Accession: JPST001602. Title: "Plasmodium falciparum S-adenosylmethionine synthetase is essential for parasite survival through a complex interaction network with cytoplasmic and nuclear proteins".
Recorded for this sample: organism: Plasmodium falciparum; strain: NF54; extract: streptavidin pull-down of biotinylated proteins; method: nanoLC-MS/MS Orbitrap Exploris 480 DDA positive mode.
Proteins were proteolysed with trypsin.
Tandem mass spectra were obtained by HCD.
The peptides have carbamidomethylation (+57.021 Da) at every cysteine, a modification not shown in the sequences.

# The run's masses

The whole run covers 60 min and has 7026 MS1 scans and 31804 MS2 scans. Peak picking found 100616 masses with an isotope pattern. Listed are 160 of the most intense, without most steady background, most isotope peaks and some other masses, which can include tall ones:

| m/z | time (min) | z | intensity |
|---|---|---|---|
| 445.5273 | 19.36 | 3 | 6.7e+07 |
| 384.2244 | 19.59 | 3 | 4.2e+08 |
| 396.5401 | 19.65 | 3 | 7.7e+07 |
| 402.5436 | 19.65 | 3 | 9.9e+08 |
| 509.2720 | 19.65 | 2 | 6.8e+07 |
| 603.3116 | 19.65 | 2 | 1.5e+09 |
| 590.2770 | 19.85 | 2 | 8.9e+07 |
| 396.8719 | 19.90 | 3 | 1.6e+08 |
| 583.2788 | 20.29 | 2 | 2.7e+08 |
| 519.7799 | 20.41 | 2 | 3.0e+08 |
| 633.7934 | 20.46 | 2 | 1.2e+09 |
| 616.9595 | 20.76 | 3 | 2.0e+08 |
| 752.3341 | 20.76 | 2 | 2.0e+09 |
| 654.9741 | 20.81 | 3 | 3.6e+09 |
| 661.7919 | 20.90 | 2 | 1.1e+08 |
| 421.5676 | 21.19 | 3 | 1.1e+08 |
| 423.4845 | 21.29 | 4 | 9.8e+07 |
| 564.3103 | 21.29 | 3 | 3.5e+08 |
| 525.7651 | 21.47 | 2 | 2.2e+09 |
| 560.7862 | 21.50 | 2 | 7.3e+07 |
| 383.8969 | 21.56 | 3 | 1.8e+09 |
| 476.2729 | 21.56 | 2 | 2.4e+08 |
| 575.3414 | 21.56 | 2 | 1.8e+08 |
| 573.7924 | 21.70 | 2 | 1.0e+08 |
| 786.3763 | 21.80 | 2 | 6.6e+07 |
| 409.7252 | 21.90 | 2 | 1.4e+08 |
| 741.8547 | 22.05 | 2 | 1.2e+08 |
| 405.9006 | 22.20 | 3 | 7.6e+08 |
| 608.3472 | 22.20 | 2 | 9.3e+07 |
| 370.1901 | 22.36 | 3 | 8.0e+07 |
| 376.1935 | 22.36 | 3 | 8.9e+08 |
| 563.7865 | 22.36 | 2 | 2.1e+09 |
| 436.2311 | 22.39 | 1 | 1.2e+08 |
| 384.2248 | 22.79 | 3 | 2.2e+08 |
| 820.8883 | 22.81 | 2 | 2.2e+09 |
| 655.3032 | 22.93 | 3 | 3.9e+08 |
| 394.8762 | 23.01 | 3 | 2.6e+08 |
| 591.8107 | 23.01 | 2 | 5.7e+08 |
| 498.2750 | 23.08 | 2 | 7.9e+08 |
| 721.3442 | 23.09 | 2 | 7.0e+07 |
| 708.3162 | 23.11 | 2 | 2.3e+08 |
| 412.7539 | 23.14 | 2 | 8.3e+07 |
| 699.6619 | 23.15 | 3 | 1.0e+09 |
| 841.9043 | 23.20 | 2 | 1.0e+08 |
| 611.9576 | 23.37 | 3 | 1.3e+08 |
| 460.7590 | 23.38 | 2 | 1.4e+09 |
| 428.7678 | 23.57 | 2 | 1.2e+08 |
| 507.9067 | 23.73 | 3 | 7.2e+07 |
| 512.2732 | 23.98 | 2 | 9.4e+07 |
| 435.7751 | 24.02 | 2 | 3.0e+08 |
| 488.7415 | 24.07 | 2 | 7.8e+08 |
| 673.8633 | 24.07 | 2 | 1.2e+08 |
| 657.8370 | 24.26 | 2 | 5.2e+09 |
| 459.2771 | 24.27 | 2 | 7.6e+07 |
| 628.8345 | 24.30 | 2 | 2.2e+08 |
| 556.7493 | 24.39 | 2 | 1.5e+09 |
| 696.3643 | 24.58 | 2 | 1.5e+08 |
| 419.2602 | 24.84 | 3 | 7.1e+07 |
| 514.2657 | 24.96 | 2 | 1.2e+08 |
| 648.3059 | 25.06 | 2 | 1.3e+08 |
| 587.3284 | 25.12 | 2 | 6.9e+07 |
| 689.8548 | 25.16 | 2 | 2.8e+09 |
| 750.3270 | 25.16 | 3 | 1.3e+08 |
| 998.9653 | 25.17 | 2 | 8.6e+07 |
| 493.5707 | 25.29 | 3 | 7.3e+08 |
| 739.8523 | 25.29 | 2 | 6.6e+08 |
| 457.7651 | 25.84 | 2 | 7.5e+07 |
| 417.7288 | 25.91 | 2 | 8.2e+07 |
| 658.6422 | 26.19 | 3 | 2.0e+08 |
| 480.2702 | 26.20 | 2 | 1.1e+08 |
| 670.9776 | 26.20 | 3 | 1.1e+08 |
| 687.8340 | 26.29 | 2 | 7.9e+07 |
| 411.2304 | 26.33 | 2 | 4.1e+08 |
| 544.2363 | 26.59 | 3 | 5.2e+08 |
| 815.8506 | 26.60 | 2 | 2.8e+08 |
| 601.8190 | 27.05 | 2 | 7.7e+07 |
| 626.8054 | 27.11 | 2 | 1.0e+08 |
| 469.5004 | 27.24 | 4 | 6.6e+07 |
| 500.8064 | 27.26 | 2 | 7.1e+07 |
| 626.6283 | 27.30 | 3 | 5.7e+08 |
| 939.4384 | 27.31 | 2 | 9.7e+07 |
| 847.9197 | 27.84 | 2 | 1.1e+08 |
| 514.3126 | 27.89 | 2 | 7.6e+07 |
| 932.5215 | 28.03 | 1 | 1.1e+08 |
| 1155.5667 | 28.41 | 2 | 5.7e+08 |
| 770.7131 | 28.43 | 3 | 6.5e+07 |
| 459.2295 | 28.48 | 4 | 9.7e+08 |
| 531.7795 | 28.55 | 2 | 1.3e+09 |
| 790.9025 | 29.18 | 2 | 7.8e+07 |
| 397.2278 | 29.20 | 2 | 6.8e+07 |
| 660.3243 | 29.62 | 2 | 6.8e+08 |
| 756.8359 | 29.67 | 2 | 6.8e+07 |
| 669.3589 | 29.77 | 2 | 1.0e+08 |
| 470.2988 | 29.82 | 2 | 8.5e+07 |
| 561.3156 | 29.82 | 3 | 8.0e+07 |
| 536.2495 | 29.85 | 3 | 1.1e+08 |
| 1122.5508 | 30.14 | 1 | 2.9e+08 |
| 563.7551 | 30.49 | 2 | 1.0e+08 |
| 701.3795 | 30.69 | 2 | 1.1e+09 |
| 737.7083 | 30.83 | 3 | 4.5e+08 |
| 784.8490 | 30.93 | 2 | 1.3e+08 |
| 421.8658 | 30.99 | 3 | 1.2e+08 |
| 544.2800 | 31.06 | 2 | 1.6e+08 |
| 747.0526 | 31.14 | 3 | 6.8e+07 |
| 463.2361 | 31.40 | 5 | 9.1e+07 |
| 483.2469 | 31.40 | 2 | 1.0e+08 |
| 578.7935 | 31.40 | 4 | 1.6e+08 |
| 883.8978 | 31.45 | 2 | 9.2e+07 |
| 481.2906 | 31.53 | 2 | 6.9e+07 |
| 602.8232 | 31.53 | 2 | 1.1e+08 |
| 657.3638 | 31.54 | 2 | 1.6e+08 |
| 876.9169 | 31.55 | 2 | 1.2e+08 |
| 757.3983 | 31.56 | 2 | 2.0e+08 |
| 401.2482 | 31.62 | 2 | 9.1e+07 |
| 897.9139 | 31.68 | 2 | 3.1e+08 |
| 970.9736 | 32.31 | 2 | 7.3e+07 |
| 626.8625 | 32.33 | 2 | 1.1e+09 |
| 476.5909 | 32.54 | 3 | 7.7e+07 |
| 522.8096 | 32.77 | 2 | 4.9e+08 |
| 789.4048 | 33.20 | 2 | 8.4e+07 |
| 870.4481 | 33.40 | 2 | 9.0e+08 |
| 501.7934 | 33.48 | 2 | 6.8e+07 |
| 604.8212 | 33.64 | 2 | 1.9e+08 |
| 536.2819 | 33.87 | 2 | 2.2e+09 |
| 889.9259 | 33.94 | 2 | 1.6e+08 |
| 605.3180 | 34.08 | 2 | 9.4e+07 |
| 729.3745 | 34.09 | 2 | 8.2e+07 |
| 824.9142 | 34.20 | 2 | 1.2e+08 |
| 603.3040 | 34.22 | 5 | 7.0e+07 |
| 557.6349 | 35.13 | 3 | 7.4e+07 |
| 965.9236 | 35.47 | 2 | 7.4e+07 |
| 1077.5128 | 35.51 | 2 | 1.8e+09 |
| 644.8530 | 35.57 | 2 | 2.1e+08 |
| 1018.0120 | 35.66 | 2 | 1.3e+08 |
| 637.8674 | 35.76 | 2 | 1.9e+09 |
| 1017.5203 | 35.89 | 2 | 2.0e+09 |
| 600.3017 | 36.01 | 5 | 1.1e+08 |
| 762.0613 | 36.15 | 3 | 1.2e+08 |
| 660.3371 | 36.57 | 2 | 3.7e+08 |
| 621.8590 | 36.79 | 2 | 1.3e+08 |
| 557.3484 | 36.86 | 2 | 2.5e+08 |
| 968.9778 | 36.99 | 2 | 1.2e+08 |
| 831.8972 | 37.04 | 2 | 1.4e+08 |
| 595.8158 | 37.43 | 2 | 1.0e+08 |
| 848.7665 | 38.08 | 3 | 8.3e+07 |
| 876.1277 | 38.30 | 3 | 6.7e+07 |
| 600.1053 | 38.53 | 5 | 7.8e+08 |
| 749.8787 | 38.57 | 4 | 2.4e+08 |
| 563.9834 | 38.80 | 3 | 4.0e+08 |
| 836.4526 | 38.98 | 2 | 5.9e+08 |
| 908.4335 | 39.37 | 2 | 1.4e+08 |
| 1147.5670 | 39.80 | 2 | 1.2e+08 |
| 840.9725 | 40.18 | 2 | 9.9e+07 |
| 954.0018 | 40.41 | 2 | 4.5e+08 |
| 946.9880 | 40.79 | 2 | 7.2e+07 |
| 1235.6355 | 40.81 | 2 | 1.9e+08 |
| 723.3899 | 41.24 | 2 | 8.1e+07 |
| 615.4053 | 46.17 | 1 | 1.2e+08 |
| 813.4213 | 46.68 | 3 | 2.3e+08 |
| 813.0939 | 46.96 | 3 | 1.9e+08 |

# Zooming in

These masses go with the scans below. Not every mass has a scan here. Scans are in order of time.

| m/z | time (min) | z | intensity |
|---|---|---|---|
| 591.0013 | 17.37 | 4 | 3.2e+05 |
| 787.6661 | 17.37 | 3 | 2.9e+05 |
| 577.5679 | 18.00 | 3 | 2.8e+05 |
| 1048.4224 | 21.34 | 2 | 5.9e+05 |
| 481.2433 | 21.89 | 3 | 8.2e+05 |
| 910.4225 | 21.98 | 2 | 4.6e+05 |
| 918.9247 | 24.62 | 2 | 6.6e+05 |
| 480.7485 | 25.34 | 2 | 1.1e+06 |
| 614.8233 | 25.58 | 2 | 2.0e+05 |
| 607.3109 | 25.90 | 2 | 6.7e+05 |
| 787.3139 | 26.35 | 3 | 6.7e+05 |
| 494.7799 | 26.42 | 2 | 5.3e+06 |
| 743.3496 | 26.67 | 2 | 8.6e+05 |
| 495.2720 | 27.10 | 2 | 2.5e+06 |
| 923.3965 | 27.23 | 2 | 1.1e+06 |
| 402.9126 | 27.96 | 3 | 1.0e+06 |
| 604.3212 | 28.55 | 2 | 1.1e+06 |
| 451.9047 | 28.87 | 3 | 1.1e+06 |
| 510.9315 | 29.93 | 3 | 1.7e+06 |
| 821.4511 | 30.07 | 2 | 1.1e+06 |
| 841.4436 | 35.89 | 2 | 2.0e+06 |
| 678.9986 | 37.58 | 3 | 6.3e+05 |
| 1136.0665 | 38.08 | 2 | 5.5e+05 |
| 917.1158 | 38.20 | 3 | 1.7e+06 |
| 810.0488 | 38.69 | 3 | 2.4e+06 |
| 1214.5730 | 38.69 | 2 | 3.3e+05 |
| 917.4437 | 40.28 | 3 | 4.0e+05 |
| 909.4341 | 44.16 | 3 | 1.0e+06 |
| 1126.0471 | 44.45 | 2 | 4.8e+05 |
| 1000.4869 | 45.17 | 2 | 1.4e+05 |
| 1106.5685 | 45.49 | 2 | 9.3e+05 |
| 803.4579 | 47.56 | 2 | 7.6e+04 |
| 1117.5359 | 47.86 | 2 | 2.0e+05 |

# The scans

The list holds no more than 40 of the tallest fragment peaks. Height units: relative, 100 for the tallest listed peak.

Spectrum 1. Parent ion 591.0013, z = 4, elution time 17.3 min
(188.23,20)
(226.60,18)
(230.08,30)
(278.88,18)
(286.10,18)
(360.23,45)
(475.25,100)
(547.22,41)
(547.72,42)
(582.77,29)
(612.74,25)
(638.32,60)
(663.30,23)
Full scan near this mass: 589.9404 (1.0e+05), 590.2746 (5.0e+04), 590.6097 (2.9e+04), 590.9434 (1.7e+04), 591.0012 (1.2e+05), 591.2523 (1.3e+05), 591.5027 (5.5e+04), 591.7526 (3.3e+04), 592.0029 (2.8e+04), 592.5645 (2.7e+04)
ID: NDSTHANTHDMVGDNNYDGGVK (0.90)
Explained peaks: b2 (230.08), y4 (360.23), y5 (475.25), b10^2 (547.22), b10^2 13C (547.72), b11^2 (612.74), y6 (638.32)

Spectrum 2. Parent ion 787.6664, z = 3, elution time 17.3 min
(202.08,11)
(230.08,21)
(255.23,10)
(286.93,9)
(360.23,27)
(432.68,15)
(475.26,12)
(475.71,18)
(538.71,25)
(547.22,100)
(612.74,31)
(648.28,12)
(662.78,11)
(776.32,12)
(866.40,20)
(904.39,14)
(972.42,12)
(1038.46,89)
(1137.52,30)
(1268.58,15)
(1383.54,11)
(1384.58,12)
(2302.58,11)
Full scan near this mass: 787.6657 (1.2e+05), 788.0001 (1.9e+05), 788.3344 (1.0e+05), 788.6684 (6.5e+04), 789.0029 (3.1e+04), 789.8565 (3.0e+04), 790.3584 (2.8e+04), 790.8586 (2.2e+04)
The same neutral mass as scan 1, in a different charge state and at about the same time. The peaks in common include scan 1's b2, b10^2, b11^2, y4 and y5.
ID: NDSTHANTHDMVGDNNYDGGVK (0.90)
Explained peaks: a2 (202.08), b2 (230.08), y4 (360.23), y5 (475.26), b10-NH3^2 (538.71), b10^2 (547.22), b11^2 (612.74), y8 (866.40), y18^2 (972.42), y10 (1038.46), y11 (1137.52), y12 (1268.58)

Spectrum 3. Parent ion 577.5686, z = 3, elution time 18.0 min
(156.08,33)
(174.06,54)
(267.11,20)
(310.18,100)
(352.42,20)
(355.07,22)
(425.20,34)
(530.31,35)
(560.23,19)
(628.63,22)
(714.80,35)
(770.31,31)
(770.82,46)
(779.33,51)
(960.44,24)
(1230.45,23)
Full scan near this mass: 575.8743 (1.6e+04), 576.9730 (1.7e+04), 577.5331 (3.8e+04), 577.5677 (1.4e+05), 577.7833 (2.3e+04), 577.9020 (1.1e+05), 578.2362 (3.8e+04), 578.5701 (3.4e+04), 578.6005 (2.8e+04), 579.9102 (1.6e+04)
ID: [Acetyl]-MESDEHDEYKDYK (0.90)
Explained peaks: b1 (174.06), int. EH (267.11), y2 (310.18), y3 (425.20), y11^2 (714.80), y12-H2O^2 (770.31), y12^2 (779.33), y7 (960.44)

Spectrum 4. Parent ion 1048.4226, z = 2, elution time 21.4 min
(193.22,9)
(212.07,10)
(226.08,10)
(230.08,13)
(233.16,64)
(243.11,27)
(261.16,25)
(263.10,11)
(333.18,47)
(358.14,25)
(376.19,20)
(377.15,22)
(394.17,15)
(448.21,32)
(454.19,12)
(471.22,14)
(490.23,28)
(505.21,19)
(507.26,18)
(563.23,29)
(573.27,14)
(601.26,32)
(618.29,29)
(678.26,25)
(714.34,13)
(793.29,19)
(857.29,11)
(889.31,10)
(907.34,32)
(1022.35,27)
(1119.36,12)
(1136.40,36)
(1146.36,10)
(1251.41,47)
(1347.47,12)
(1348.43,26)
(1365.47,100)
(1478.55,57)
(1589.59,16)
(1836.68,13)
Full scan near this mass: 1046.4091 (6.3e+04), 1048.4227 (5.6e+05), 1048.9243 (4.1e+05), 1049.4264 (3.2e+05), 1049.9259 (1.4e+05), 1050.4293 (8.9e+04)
ID: IFDNQLNDNDNDDDDGEK (0.99)
Explained peaks: int. DN (230.08), a2 (233.16), int. NQ (243.11), b2 (261.16), int. FD (263.10), y3 (333.18), int. DNQ (358.14), b3 (376.19), int. FDN (377.15), y4 (448.21), int. DNQL (471.22), b4 (490.23), y5 (563.23), b5-NH3 (601.26), b5 (618.29), y6 (678.26), b6-NH3 (714.34), y7 (793.29), y8-H2O (889.31), y8 (907.34), y9 (1022.35), y10-NH3 (1119.36), y10 (1136.40), y11 (1251.41), y12-H2O (1347.47), y12-NH3 (1348.43), y12 (1365.47), y13 (1478.55), y14-NH3 (1589.59)

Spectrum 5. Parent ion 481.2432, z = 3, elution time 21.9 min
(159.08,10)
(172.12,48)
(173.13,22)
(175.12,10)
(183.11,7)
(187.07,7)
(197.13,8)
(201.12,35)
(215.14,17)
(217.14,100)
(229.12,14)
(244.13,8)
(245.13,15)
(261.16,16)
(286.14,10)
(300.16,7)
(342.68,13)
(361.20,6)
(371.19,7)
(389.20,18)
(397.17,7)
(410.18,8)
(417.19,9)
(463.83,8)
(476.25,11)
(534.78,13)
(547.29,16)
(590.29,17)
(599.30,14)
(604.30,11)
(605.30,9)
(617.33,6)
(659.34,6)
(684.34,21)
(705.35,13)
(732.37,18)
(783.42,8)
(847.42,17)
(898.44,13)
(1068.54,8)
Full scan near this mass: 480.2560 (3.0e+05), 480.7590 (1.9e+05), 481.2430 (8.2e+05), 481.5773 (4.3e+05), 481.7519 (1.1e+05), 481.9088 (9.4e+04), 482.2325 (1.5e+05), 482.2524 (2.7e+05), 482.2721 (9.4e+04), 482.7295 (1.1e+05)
ID: MIEGLDVHASQNK (0.99)
Explained peaks: int. AS (159.08), int. EG (187.07), int. LD-CO (201.12), a2 (217.14), int. LD (229.12), y2-NH3 (244.13), b2 (245.13), y2 (261.16), int. GLD (286.14), int. IEG (300.16), y6^2 (342.68), y4 (476.25), y10^2 (534.78), y5 (547.29), y11-H2O^2 (590.29), y11^2 (599.30), y6 (684.34), y7 (783.42), y8 (898.44), y10 (1068.54)

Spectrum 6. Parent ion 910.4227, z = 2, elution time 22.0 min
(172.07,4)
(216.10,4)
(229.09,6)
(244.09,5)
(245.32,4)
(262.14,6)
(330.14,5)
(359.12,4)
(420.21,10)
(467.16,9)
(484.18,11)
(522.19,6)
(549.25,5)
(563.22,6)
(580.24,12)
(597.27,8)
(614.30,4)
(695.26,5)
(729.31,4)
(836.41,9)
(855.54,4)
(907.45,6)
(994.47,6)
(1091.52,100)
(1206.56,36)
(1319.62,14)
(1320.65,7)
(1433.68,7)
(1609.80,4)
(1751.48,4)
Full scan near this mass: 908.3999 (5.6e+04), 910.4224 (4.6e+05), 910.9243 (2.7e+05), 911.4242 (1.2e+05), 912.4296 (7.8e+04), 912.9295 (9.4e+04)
ID: GNTNNLDPSASSLESADK (0.99)
Explained peaks: b2 (172.07), int. NT (216.10), int. NN (229.09), y2 (262.14), int. NTN (330.14), y4 (420.21), b5-NH3 (484.18), y5 (549.25), b6-NH3 (597.27), b6 (614.30), b7 (729.31), y8 (836.41), y9 (907.45), y10 (994.47), y11 (1091.52), y12 (1206.56), y13 (1319.62), y14 (1433.68)

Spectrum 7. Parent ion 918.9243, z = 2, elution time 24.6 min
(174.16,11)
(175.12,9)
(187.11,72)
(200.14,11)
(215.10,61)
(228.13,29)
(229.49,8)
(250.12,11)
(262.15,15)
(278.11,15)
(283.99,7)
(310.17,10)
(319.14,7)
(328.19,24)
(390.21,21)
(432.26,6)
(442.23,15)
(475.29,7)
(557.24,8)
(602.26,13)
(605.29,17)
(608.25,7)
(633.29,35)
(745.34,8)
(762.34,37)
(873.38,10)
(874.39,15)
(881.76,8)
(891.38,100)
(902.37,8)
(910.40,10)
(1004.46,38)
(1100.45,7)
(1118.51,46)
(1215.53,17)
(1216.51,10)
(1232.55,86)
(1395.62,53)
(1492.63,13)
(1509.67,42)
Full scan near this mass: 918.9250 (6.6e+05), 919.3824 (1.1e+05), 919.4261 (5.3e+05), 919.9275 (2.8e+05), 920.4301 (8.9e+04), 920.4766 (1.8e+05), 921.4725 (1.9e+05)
ID: DVLNYNNIEENEQSR (0.99)
Explained peaks: y1 (175.12), a2 (187.11), int. LN-CO (200.14), b2 (215.10), int. LN (228.13), int. NY-CO (250.12), y2 (262.15), int. NY (278.11), b3-H2O (310.17), b3 (328.19), y3 (390.21), b4 (442.23), b5 (605.29), y5 (633.29), y6 (762.34), y7-H2O (873.38), y7 (891.38), precursor-NH3^2 (910.40), y8 (1004.46), y9 (1118.51), y10-NH3 (1215.53), y10 (1232.55), y11 (1395.62), y12-NH3 (1492.63), y12 (1509.67)

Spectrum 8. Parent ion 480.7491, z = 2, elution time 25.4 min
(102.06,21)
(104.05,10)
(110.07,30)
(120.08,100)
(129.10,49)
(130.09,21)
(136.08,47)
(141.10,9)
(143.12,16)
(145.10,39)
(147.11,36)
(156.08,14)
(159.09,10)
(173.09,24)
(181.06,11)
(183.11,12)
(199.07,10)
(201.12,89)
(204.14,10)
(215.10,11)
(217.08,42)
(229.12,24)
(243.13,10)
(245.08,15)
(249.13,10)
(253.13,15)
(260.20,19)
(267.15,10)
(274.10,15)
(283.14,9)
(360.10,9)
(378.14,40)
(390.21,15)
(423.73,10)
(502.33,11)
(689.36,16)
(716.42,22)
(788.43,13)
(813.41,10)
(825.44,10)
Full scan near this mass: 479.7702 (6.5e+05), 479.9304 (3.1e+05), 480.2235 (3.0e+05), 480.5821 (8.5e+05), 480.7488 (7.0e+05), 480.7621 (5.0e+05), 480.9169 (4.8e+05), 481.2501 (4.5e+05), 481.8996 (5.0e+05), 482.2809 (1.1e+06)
ID: DEDVIELK (0.99)
Explained peaks: imm E (102.06), y1-H2O (129.10), y1-NH3 (130.09), y1 (147.11), a2 (217.08), b2 (245.08), y2 (260.20), b3 (360.10), y4 (502.33), y6 (716.42)

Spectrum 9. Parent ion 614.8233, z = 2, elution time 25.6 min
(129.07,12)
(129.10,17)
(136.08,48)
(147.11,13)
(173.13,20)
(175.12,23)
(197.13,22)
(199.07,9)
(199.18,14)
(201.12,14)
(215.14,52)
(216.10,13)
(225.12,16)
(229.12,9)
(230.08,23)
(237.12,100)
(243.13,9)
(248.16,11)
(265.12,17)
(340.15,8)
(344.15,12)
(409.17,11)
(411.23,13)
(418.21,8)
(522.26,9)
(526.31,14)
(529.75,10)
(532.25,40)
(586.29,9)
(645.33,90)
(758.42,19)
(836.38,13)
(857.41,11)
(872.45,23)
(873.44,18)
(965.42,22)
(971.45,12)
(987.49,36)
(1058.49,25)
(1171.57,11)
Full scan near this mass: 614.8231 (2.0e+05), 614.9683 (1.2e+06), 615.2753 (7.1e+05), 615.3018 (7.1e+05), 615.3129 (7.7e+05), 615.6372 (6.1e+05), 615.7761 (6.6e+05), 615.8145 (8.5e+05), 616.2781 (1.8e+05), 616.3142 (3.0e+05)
ID: none found
Some peaks fit a peptide that may have been co-isolated: TNDDLLLSNSEDHTIR (3+), giving y1 (175.12), b2 (216.10), y4 (526.31), y7 (857.41), y8 (971.45), y9 (1058.49), y10 (1171.57)

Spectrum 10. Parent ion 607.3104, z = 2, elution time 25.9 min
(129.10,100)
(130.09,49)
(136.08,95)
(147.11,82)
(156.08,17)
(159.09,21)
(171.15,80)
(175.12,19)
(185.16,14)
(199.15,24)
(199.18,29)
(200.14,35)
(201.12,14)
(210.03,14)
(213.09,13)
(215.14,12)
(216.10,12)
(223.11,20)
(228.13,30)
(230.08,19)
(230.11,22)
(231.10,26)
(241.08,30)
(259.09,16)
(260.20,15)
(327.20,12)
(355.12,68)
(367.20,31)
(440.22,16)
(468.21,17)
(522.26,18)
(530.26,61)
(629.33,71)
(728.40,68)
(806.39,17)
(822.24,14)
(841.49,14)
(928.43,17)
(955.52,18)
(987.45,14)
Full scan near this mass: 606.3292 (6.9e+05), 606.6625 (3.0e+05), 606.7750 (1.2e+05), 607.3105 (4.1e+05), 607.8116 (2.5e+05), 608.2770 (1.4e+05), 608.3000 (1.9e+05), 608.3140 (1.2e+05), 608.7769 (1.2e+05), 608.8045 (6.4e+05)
ID: EENLVVYGYK (0.99)
Explained peaks: y1-H2O (129.10), y1-NH3 (130.09), imm Y (136.08), y1 (147.11), int. VV-CO (171.15), int. VV (199.15), int. NL-CO (200.14), int. NL (228.13), a2 (231.10), b2-H2O (241.08), b2 (259.09), int. NLV (327.20), b3-H2O (355.12), y3 (367.20), b4-H2O (468.21), y4 (530.26), y5 (629.33), y6 (728.40), y7 (841.49), y8 (955.52)

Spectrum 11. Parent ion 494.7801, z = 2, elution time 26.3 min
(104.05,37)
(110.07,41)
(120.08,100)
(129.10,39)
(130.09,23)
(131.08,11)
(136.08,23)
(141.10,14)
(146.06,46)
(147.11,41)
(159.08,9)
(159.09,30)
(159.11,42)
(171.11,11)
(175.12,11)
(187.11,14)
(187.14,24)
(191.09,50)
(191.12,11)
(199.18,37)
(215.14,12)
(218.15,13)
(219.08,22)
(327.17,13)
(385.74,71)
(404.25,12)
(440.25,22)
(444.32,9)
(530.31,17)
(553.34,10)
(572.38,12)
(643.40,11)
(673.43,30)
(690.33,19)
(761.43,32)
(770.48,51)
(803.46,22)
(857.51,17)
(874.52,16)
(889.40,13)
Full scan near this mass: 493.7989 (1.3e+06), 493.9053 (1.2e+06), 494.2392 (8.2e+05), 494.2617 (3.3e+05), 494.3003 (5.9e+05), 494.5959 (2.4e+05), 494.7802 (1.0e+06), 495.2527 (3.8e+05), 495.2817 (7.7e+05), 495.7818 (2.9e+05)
ID: MSPTQLIAK (0.99)
Explained peaks: imm M (104.05), y1-H2O (129.10), y1-NH3 (130.09), y1 (147.11), a2 (191.09), y2 (218.15), b2 (219.08), int. PTQ (327.17), y7^2 (385.74), int. PTQL (440.25), y4 (444.32), int. PTQLI (553.34), y5 (572.38), y6 (673.43), y7 (770.48), y8 (857.51)

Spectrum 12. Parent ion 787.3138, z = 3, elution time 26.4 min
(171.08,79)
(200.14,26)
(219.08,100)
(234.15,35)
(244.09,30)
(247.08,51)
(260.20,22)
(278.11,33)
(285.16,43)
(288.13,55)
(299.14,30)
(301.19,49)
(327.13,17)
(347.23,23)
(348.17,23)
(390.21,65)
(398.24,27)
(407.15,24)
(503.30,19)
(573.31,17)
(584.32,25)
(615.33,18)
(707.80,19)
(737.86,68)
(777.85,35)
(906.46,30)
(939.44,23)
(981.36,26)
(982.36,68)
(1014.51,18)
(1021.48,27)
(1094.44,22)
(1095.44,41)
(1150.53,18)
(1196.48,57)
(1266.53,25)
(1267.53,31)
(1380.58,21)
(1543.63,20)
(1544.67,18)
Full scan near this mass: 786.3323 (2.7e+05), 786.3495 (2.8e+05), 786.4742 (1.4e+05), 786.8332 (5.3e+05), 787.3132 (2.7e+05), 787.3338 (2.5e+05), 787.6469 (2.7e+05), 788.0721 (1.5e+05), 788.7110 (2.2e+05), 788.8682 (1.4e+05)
ID: DMYYNEYDDEDYQMHISK selected as M+1 (0.98)
Explained peaks: a2 (219.08), y2 (234.15), b2 (247.08), y3 (347.23), int. YNE (407.15), y5 (615.33), y7 (906.46), y8 (1021.48), y9 (1150.53), y11 (1380.58), y12 (1543.63)

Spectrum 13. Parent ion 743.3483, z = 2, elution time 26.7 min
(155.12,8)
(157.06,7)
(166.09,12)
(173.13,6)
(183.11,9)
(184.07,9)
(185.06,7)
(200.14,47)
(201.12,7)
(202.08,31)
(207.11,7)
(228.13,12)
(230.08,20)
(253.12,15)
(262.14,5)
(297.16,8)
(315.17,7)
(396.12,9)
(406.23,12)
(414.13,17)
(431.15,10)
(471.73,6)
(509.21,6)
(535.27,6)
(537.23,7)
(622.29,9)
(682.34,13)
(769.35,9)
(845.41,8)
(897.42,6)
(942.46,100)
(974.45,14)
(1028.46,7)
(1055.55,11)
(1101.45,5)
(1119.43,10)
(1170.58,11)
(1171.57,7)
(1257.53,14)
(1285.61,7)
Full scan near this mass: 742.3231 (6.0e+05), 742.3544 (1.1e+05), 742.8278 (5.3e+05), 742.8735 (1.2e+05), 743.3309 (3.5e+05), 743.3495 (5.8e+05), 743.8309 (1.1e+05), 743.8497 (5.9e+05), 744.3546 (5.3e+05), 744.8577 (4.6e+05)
ID: SNNN[Deamidated]IPYFETSAK (0.90) / SNN[Deamidated]NIPYFETSAK (0.10)
The doubt is over which residue is modified.
Explained peaks (top candidate): b2-H2O (184.07), b2-NH3 (185.06), y2-H2O (200.14), y2-NH3 (201.12), b2 (202.08), int. NN[Deamidated] (230.08), y4 (406.23), b4-NH3 (414.13), b4 (431.15), y8^2 (471.73), y5 (535.27), int. PYFE (537.23), y6 (682.34), y7 (845.41), y8 (942.46), y9 (1055.55), y10 (1170.58)

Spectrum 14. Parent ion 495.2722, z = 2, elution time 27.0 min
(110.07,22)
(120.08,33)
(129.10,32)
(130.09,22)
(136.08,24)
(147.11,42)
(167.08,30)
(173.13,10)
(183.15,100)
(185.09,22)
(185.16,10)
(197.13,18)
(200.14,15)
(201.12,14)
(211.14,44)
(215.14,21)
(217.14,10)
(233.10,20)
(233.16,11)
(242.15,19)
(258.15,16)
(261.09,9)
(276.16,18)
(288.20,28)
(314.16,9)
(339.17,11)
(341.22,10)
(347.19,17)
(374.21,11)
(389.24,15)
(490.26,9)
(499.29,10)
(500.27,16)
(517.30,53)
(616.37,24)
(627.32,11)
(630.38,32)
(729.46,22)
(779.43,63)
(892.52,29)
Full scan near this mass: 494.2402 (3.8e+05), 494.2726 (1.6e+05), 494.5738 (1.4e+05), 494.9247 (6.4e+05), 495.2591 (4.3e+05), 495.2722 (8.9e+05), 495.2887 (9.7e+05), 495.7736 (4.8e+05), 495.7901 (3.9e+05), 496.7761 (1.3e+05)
ID: EMVIQLEK (0.99)
Explained peaks: y1-H2O (129.10), y1-NH3 (130.09), y1 (147.11), a2 (233.10), y2-H2O (258.15), b2 (261.09), y2 (276.16), int. VIQ (341.22), y3 (389.24), y4-H2O (499.29), y4-NH3 (500.27), y4 (517.30), y5 (630.38), y6 (729.46)

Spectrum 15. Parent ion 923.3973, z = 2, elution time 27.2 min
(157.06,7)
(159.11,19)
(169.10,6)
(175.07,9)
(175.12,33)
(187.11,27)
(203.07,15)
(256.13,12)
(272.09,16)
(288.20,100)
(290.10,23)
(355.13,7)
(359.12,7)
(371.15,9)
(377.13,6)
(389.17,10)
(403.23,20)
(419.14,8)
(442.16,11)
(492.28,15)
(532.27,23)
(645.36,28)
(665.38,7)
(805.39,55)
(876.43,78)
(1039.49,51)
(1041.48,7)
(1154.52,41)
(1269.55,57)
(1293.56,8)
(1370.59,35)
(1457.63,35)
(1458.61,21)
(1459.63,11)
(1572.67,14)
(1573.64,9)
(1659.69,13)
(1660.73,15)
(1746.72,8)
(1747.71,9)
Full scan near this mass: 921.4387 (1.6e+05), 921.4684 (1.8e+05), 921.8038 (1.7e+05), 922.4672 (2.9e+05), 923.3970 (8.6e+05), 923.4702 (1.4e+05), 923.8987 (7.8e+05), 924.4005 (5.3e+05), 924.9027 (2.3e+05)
ID: VSSDSTDDYACLEDIR (0.99)
Explained peaks: int. SS-H2O (157.06), a2 (159.11), b2-H2O (169.10), int. SS (175.07), y1 (175.12), b2 (187.11), int. SD (203.07), b3-H2O (256.13), int. SSD-H2O (272.09), y2 (288.20), int. SSD (290.10), b4-H2O (371.15), int. SSDS (377.13), b4 (389.17), y3 (403.23), int. DSTD (419.14), y4 (532.27), y5 (645.36), y6 (805.39), y7 (876.43), y8 (1039.49), y9 (1154.52), y10 (1269.55), y11 (1370.59), y12 (1457.63), y14 (1659.69), y15 (1746.72)

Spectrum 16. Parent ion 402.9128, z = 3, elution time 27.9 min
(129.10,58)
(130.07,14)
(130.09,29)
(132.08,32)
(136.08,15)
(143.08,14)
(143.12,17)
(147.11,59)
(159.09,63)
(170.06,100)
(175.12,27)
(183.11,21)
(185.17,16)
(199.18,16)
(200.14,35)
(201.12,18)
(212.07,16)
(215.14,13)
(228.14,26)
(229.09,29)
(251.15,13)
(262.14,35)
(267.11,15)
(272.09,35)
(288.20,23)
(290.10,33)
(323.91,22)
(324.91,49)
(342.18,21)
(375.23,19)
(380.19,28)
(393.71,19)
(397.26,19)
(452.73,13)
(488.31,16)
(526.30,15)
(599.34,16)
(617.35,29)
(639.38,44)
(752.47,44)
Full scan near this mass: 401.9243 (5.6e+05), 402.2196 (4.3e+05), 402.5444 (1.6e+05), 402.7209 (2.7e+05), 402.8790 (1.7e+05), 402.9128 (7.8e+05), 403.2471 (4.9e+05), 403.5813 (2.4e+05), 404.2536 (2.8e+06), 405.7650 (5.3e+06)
ID: LNNILIEHIK (0.99)
Explained peaks: y1-H2O (129.10), y1-NH3 (130.09), y1 (147.11), a2 (200.14), b2 (228.14), b3 (342.18), int. IEH (380.19), y3 (397.26), y4 (526.30), y5 (639.38), y6 (752.47)

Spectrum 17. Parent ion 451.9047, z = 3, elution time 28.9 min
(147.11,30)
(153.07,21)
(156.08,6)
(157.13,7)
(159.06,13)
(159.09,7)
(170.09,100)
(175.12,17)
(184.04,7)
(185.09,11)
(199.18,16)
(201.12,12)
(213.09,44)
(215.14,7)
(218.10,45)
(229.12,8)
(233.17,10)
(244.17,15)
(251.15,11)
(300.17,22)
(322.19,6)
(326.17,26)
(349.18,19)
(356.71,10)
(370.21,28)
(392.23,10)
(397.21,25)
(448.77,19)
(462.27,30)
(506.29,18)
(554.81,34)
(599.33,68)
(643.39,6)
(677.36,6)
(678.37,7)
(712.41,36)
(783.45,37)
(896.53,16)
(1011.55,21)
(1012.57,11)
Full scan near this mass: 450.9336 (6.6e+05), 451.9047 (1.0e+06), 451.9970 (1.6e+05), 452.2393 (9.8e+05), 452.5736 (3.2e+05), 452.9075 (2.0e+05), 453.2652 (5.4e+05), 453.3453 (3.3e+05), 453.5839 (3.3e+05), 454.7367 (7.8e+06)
ID: NMPDLAIHISSR (0.99)
Explained peaks: y1 (175.12), int. PD-CO (185.09), int. IS (201.12), int. PD (213.09), a2 (218.10), int. DL (229.12), int. IH (251.15), y5^2 (300.17), int. PDL (326.17), y3 (349.18), y6^2 (356.71), y10^3 (370.21), y7^2 (392.23), int. PDLA (397.21), y8^2 (448.77), y4 (462.27), y9^2 (506.29), y10^2 (554.81), y5 (599.33), y6 (712.41), y7 (783.45), y8 (896.53), y9 (1011.55)

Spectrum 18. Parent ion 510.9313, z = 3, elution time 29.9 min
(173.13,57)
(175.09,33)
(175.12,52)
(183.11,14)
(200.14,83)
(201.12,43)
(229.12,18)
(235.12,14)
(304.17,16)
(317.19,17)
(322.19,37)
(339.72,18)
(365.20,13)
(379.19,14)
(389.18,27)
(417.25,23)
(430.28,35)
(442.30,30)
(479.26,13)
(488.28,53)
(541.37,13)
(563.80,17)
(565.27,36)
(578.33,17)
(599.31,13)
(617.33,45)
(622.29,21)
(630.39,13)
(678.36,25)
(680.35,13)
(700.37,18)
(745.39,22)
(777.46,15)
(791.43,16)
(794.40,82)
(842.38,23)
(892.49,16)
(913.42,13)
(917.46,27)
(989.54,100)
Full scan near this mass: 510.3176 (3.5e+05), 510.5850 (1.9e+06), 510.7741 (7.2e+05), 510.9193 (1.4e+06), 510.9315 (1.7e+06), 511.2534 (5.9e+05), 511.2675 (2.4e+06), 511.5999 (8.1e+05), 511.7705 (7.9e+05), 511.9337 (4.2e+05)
ID: MATTHPDFSILAAR (0.99)
Explained peaks: a2 (175.09), y1 (175.12), y3 (317.19), y4 (430.28), y10^2 (563.80), y6 (630.39), y13^2 (700.37), y7 (777.46), y8 (892.49), y9 (989.54)

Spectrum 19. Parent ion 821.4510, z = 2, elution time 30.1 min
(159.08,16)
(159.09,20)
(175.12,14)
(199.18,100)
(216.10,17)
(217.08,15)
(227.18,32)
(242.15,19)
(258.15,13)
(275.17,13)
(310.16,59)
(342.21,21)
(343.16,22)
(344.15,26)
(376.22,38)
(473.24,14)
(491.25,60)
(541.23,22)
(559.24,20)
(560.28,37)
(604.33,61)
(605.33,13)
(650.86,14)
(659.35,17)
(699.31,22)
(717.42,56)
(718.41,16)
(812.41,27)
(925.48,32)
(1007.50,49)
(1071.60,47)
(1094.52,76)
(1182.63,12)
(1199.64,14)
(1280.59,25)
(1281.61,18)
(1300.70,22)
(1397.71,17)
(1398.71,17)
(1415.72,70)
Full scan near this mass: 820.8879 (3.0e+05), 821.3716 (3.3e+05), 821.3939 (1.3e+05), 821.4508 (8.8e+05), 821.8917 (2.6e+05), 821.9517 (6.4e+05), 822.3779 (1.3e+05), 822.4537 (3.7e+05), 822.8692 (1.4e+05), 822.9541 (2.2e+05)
ID: none found

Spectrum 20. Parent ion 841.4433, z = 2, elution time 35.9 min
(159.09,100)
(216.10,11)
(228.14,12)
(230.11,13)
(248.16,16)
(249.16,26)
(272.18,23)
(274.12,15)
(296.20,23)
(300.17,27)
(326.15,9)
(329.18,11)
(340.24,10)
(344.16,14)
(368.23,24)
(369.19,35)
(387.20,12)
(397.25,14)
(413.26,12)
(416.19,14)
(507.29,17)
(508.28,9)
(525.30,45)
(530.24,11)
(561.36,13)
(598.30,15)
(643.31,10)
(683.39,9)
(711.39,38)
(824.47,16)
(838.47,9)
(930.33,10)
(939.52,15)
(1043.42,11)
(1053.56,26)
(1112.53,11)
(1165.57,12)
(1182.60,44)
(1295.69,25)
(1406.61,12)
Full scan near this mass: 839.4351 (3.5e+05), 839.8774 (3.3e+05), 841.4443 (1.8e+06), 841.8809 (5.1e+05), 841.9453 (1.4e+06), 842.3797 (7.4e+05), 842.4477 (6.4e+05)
ID: LSWLENTNYSLITK (0.99)
Explained peaks: imm W (159.09), y2 (248.16), b3-H2O (369.19), b3 (387.20), y5 (561.36), y7 (838.47), y8 (939.52), y9 (1053.56), y10-NH3 (1165.57), y10 (1182.60), y11 (1295.69)

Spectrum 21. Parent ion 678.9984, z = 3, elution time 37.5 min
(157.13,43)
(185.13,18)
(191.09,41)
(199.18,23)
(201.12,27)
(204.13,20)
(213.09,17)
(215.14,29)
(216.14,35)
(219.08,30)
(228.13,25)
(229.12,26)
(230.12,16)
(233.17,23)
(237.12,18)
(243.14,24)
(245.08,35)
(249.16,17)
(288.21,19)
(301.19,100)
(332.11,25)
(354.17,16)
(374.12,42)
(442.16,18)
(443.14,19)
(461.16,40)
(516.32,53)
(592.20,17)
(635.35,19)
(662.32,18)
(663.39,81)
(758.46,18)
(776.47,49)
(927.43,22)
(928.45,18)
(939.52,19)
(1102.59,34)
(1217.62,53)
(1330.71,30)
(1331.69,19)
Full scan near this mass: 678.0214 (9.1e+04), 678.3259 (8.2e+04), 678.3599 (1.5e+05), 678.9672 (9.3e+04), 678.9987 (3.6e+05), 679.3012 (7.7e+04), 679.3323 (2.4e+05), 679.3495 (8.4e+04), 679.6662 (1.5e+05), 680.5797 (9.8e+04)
ID: MSDEEIIDYYLFSKPGK (0.99)
Explained peaks: a2 (191.09), int. ID-CO (201.12), y2 (204.13), int. EI-CO (215.14), int. SK (216.14), b2 (219.08), int. ID (229.12), int. EI (243.14), int. DE (245.08), y3 (301.19), int. SDE (332.11), int. DEE (374.12), int. DYY (442.16), int. SDEE (461.16), y5 (516.32), b5 (592.20), y6 (663.39), y7-H2O (758.46), y7 (776.47), y9 (1102.59), y10 (1217.62), y11 (1330.71)

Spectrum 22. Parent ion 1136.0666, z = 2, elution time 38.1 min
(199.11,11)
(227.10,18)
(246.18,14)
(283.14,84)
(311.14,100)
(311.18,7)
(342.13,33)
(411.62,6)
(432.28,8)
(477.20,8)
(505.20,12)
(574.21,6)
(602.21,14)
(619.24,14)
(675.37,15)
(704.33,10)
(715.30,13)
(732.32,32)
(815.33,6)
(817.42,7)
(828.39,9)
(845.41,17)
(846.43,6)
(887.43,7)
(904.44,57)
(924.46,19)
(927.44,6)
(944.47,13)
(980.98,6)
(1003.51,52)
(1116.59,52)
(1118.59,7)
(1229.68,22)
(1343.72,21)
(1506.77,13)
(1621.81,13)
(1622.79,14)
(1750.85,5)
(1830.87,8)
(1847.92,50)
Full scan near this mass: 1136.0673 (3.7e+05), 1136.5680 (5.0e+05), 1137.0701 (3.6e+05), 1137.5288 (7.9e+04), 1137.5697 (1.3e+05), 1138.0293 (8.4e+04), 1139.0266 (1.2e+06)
ID: YFIPEDYNLLVNDNESVVK (0.99)
Explained peaks: int. PE-CO (199.11), int. PE (227.10), y2 (246.18), a2 (283.14), b2 (311.14), int. PED (342.13), y4 (432.28), int. PEDY (505.20), int. PEDYN (619.24), y6 (675.37), int. PEDYNL (732.32), y8 (904.44), y16^2 (924.46), y9 (1003.51), y10 (1116.59), y11 (1229.68), y12 (1343.72), y13 (1506.77), y14 (1621.81), y15 (1750.85), y16-NH3 (1830.87), y16 (1847.92)

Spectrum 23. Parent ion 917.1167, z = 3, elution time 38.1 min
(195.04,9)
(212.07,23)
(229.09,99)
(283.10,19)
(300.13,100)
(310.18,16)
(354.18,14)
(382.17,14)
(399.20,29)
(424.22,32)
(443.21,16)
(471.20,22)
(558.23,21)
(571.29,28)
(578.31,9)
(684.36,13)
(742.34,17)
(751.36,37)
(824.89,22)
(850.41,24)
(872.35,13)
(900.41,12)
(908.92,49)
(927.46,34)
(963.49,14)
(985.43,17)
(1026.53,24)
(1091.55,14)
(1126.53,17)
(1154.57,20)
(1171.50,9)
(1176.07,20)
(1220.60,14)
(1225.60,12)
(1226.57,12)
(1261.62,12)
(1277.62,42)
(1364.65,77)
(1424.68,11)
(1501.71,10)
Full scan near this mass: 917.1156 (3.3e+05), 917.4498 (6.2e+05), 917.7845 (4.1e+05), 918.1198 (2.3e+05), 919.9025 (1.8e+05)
ID: NNAVVGNIGHFDDEIQVNELFNYK (0.90)
Explained peaks: b2-NH3 (212.07), b2 (229.09), b3-NH3 (283.10), b3 (300.13), y2 (310.18), b4-NH3 (382.17), b4 (399.20), y3 (424.22), y4 (571.29), y5 (684.36), y7 (927.46), y8 (1026.53), y19^2 (1126.53), y9 (1154.57), y20^2 (1176.07), y21^2 (1225.60)

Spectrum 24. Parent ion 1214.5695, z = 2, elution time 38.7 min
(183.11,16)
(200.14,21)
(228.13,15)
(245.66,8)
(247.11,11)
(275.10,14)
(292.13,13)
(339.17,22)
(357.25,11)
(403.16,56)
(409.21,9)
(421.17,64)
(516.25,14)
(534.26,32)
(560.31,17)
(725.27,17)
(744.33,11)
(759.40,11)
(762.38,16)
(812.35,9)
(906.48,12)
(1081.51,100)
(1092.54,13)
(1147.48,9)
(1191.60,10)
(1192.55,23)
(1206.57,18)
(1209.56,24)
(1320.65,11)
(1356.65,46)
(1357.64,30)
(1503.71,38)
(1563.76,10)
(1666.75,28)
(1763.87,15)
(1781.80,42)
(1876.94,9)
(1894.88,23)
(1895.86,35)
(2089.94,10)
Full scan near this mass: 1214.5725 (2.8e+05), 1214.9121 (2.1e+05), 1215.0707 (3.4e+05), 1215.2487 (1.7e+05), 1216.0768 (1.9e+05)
ID: EYQIIDYFFQPNECSHPLK (0.99)
Explained peaks: b2-H2O (275.10), int. YQ (292.13), y3 (357.25), b3-H2O (403.16), b3 (421.17), b4-H2O (516.25), b4 (534.26), int. PNECSH (725.27), b6 (762.38), y9 (1081.51), y10-NH3 (1192.55), y10 (1209.56), y11 (1356.65), y12 (1503.71), y13 (1666.75), y14 (1781.80), y15 (1894.88)

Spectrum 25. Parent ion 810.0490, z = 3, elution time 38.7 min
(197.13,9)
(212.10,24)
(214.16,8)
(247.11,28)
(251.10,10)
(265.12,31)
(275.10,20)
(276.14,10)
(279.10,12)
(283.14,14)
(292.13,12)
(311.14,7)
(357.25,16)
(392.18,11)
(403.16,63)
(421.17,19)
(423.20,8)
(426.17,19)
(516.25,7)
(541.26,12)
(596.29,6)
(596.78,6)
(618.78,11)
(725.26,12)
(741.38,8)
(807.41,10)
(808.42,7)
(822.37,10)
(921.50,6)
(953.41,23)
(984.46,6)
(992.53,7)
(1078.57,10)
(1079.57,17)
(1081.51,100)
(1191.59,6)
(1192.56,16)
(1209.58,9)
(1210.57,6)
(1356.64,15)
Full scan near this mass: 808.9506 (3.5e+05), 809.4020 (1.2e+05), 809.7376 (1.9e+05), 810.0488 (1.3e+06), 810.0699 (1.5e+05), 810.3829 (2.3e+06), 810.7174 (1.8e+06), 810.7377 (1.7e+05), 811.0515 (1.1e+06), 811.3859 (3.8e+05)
The same neutral mass as scan 24, at another charge and at about the same time. Recurring here: scan 24's b3, y3, y9, y10 and y11.
ID: EYQIIDYFFQPNECSHPLK (0.90)
Explained peaks: int. PN (212.10), int. DY-CO (251.10), a2 (265.12), b2-H2O (275.10), int. FQ (276.14), int. DY (279.10), int. YQ (292.13), int. YF (311.14), y3 (357.25), int. IDY (392.18), b3-H2O (403.16), b3 (421.17), int. FFQ (423.20), int. DYF (426.17), b4-H2O (516.25), y9^2 (541.26), y10-H2O^2 (596.29), y10-NH3^2 (596.78), y6 (741.38), y8 (984.46), y9 (1081.51), y10-NH3 (1192.56), y10 (1209.58), y11 (1356.64)

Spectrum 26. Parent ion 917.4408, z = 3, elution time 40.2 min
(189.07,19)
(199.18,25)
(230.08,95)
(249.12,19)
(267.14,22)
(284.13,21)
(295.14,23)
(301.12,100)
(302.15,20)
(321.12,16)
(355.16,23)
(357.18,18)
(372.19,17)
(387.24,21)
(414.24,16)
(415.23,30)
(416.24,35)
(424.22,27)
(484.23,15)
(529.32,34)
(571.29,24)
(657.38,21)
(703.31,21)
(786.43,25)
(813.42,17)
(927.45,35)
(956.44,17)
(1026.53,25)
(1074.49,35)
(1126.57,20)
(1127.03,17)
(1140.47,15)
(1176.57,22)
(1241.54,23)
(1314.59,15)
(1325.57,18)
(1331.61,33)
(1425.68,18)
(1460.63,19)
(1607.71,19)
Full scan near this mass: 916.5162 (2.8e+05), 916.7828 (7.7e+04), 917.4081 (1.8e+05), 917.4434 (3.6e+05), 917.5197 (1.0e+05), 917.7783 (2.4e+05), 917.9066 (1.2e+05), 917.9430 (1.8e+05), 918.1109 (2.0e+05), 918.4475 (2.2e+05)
Against scan 23, this peptide measures about 0.97 Da heavier. Shared peaks include that scan's y3, y4, y7 and y8.
ID: N[Deamidated]NAVVGNIGHFDDEIQVNELFNYK (0.50) / NN[Deamidated]AVVGNIGHFDDEIQVNELFNYK (0.35)
The doubt is over which residue is modified.
Explained peaks (top candidate): b2 (230.08), b3 (301.12), int. NEL (357.18), y3 (424.22), y4 (571.29), y6 (813.42), y7 (927.45), y8 (1026.53)

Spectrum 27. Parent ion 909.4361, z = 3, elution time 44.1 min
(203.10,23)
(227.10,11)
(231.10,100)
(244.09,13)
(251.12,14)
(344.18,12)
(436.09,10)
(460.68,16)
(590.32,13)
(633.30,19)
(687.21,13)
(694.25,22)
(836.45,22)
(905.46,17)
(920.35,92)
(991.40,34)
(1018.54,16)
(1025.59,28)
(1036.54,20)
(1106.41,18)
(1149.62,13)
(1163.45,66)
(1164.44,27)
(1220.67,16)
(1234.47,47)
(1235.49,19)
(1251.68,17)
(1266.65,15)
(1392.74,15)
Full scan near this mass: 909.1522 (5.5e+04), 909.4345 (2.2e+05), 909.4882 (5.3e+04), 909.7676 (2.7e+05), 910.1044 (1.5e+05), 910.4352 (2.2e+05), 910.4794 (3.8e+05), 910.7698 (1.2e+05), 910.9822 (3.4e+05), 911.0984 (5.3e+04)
ID: TEIPNFNHLLSIIAGDAPEDDDDSK (0.90)
Explained peaks: a2 (203.10), int. PE (227.10), b2 (231.10), int. AGD (244.09), b3 (344.18), y8^2 (460.68), b10^2 (590.32), int. PEDDDD (687.21), y6 (694.25), y8 (920.35), y9 (991.40), y10 (1106.41), y11 (1163.45), y12 (1234.47), b11 (1266.65)

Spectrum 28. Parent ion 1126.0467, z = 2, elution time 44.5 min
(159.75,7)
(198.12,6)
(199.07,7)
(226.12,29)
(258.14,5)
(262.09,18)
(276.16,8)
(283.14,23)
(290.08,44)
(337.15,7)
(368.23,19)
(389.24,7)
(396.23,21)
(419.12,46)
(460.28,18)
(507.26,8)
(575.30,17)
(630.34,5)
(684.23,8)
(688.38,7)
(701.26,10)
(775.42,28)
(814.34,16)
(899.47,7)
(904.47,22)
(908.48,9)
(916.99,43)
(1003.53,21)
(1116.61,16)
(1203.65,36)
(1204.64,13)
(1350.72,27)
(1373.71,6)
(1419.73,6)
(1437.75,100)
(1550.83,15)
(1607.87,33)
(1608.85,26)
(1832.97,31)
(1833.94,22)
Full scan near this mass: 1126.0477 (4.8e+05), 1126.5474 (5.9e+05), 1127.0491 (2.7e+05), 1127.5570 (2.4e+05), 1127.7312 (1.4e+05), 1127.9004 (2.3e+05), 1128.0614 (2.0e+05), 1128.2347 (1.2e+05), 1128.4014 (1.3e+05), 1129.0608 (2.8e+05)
ID: CEEPQGISFSLVESLDALEK (0.99)
Explained peaks: int. PQ-CO (198.12), int. PQ (226.12), y2-H2O (258.14), a2 (262.09), y2 (276.16), int. PQG (283.14), b2 (290.08), y3 (389.24), int. PQGI (396.23), b3 (419.12), y4 (460.28), y5 (575.30), b6-NH3 (684.23), y6 (688.38), b6 (701.26), y7 (775.42), b7 (814.34), y8 (904.47), y17-NH3^2 (908.48), y17^2 (916.99), y9 (1003.53), y10 (1116.61), y11 (1203.65), y12 (1350.72), y13-H2O (1419.73), y13 (1437.75), y14 (1550.83), y15 (1607.87), y17 (1832.97)

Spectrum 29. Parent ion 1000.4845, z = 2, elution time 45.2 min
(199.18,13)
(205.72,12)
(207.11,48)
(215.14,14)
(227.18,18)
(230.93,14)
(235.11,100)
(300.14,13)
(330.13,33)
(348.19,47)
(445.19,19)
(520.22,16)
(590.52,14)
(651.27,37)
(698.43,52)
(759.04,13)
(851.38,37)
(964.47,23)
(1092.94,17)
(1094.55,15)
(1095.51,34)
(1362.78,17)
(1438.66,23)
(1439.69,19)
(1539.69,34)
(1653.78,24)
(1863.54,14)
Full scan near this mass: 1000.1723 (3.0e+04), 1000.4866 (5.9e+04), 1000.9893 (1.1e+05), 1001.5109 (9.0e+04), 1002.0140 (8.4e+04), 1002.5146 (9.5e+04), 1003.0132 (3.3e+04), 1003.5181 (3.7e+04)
ID: AYILTDDIMLSLMEDEK (0.99)
Explained peaks: int. IL-CO (199.18), a2 (207.11), int. LT (215.14), int. IL (227.18), b2 (235.11), b3 (348.19), int. LTDD (445.19), y4 (520.22), y5 (651.27), y7 (851.38), y8 (964.47), y9 (1095.51), y12 (1438.66), y13 (1539.69)

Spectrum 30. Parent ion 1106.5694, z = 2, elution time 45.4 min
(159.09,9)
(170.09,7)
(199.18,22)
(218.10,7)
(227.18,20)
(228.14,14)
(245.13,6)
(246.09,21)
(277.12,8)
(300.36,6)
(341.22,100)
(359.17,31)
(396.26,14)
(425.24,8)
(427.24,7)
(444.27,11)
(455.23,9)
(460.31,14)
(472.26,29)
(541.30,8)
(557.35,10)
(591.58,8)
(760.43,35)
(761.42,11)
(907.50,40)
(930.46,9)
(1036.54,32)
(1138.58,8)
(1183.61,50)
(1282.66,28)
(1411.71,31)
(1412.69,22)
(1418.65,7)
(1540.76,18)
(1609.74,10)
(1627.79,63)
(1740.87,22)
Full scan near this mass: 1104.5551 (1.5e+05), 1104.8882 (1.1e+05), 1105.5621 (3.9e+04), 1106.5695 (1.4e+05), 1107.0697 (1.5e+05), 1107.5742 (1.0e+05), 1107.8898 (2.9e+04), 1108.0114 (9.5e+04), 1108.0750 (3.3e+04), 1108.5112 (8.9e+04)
ID: LLNMLSEEVFEFGNETLVK (0.99)
Explained peaks: a2 (199.18), int. NM-CO (218.10), b2 (227.18), int. LN (228.14), int. ML (245.13), int. NM (246.09), int. FE (277.12), b3 (341.22), int. LNM (359.17), a4 (444.27), b4-NH3 (455.23), y4 (460.31), b4 (472.26), y7 (760.43), y8 (907.50), b8 (930.46), y9 (1036.54), y10 (1183.61), y11 (1282.66), y12 (1411.71), y13 (1540.76), y14 (1627.79), y15 (1740.87)

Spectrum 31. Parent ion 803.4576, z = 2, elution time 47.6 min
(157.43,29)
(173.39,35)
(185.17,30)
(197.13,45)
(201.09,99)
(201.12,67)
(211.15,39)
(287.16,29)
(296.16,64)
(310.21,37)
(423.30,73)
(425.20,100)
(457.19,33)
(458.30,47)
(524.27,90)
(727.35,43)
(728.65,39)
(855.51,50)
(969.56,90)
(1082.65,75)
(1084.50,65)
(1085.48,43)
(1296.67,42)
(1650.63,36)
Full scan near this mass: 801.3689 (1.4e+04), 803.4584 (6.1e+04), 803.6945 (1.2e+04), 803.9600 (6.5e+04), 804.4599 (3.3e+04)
ID: [Gln->pyro-Glu]-QLAEVINFLHTPIK (0.90)
Explained peaks: a2 (197.13), int. AE (201.09), int. PI (211.15), b3 (296.16), b4 (425.20), y4 (458.30), b5 (524.27), y7 (855.51), y8 (969.56), y9 (1082.65)

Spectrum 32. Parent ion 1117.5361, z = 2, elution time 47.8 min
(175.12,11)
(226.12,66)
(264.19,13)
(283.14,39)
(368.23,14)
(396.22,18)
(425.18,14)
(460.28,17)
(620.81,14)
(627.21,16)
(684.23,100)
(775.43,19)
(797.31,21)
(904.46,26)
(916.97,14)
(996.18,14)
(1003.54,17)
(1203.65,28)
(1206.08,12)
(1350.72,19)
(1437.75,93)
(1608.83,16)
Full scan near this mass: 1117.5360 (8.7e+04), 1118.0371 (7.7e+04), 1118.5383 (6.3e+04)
ID: CEEPQ[Ammonia-loss]GISFSLVESLDALEK (0.35)
Explained peaks: y4 (460.28), b5 (627.21), b6 (684.23), y7 (775.43), b7 (797.31), y8 (904.46), y9 (1003.54), y11 (1203.65), y12 (1350.72), y13 (1437.75)

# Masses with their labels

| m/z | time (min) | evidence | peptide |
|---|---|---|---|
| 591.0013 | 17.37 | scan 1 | NDSTHANTHDMVGDNNYDGGVK |
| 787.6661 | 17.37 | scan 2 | NDSTHANTHDMVGDNNYDGGVK |
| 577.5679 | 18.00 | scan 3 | [Acetyl]-MESDEHDEYKDYK |
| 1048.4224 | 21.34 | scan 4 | IFDNQLNDNDNDDDDGEK |
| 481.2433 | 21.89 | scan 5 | MIEGLDVHASQNK |
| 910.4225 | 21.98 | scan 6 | GNTNNLDPSASSLESADK |
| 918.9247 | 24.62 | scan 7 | DVLNYNNIEENEQSR |
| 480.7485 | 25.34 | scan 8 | DEDVIELK |
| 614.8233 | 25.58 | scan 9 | unassigned |
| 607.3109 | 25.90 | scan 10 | EENLVVYGYK |
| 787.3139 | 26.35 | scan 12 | DMYYNEYDDEDYQMHISK selected as M+1 |
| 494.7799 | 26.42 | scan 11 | MSPTQLIAK |
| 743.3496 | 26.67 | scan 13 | SNNN[Deamidated]IPYFETSAK (site uncertain) |
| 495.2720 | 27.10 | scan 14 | EMVIQLEK |
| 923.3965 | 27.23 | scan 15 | VSSDSTDDYACLEDIR |
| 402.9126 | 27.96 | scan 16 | LNNILIEHIK |
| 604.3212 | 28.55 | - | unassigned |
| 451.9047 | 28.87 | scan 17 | NMPDLAIHISSR |
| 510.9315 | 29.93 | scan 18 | MATTHPDFSILAAR |
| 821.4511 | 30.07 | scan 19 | unassigned |
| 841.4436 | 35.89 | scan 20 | LSWLENTNYSLITK |
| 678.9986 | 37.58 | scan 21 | MSDEEIIDYYLFSKPGK |
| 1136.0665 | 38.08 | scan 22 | YFIPEDYNLLVNDNESVVK |
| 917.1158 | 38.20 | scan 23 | NNAVVGNIGHFDDEIQVNELFNYK |
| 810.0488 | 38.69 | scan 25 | EYQIIDYFFQPNECSHPLK |
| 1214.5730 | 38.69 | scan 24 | EYQIIDYFFQPNECSHPLK |
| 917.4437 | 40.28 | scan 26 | N[Deamidated]NAVVGNIGHFDDEIQVNELFNYK (site uncertain) |
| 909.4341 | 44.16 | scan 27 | TEIPNFNHLLSIIAGDAPEDDDDSK |
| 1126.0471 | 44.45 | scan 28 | CEEPQGISFSLVESLDALEK |
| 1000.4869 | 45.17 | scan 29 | AYILTDDIMLSLMEDEK |
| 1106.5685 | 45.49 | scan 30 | LLNMLSEEVFEFGNETLVK |
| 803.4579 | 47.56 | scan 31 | [Gln->pyro-Glu]-QLAEVINFLHTPIK |
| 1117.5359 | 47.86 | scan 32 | CEEPQ[Ammonia-loss]GISFSLVESLDALEK (only a guess) |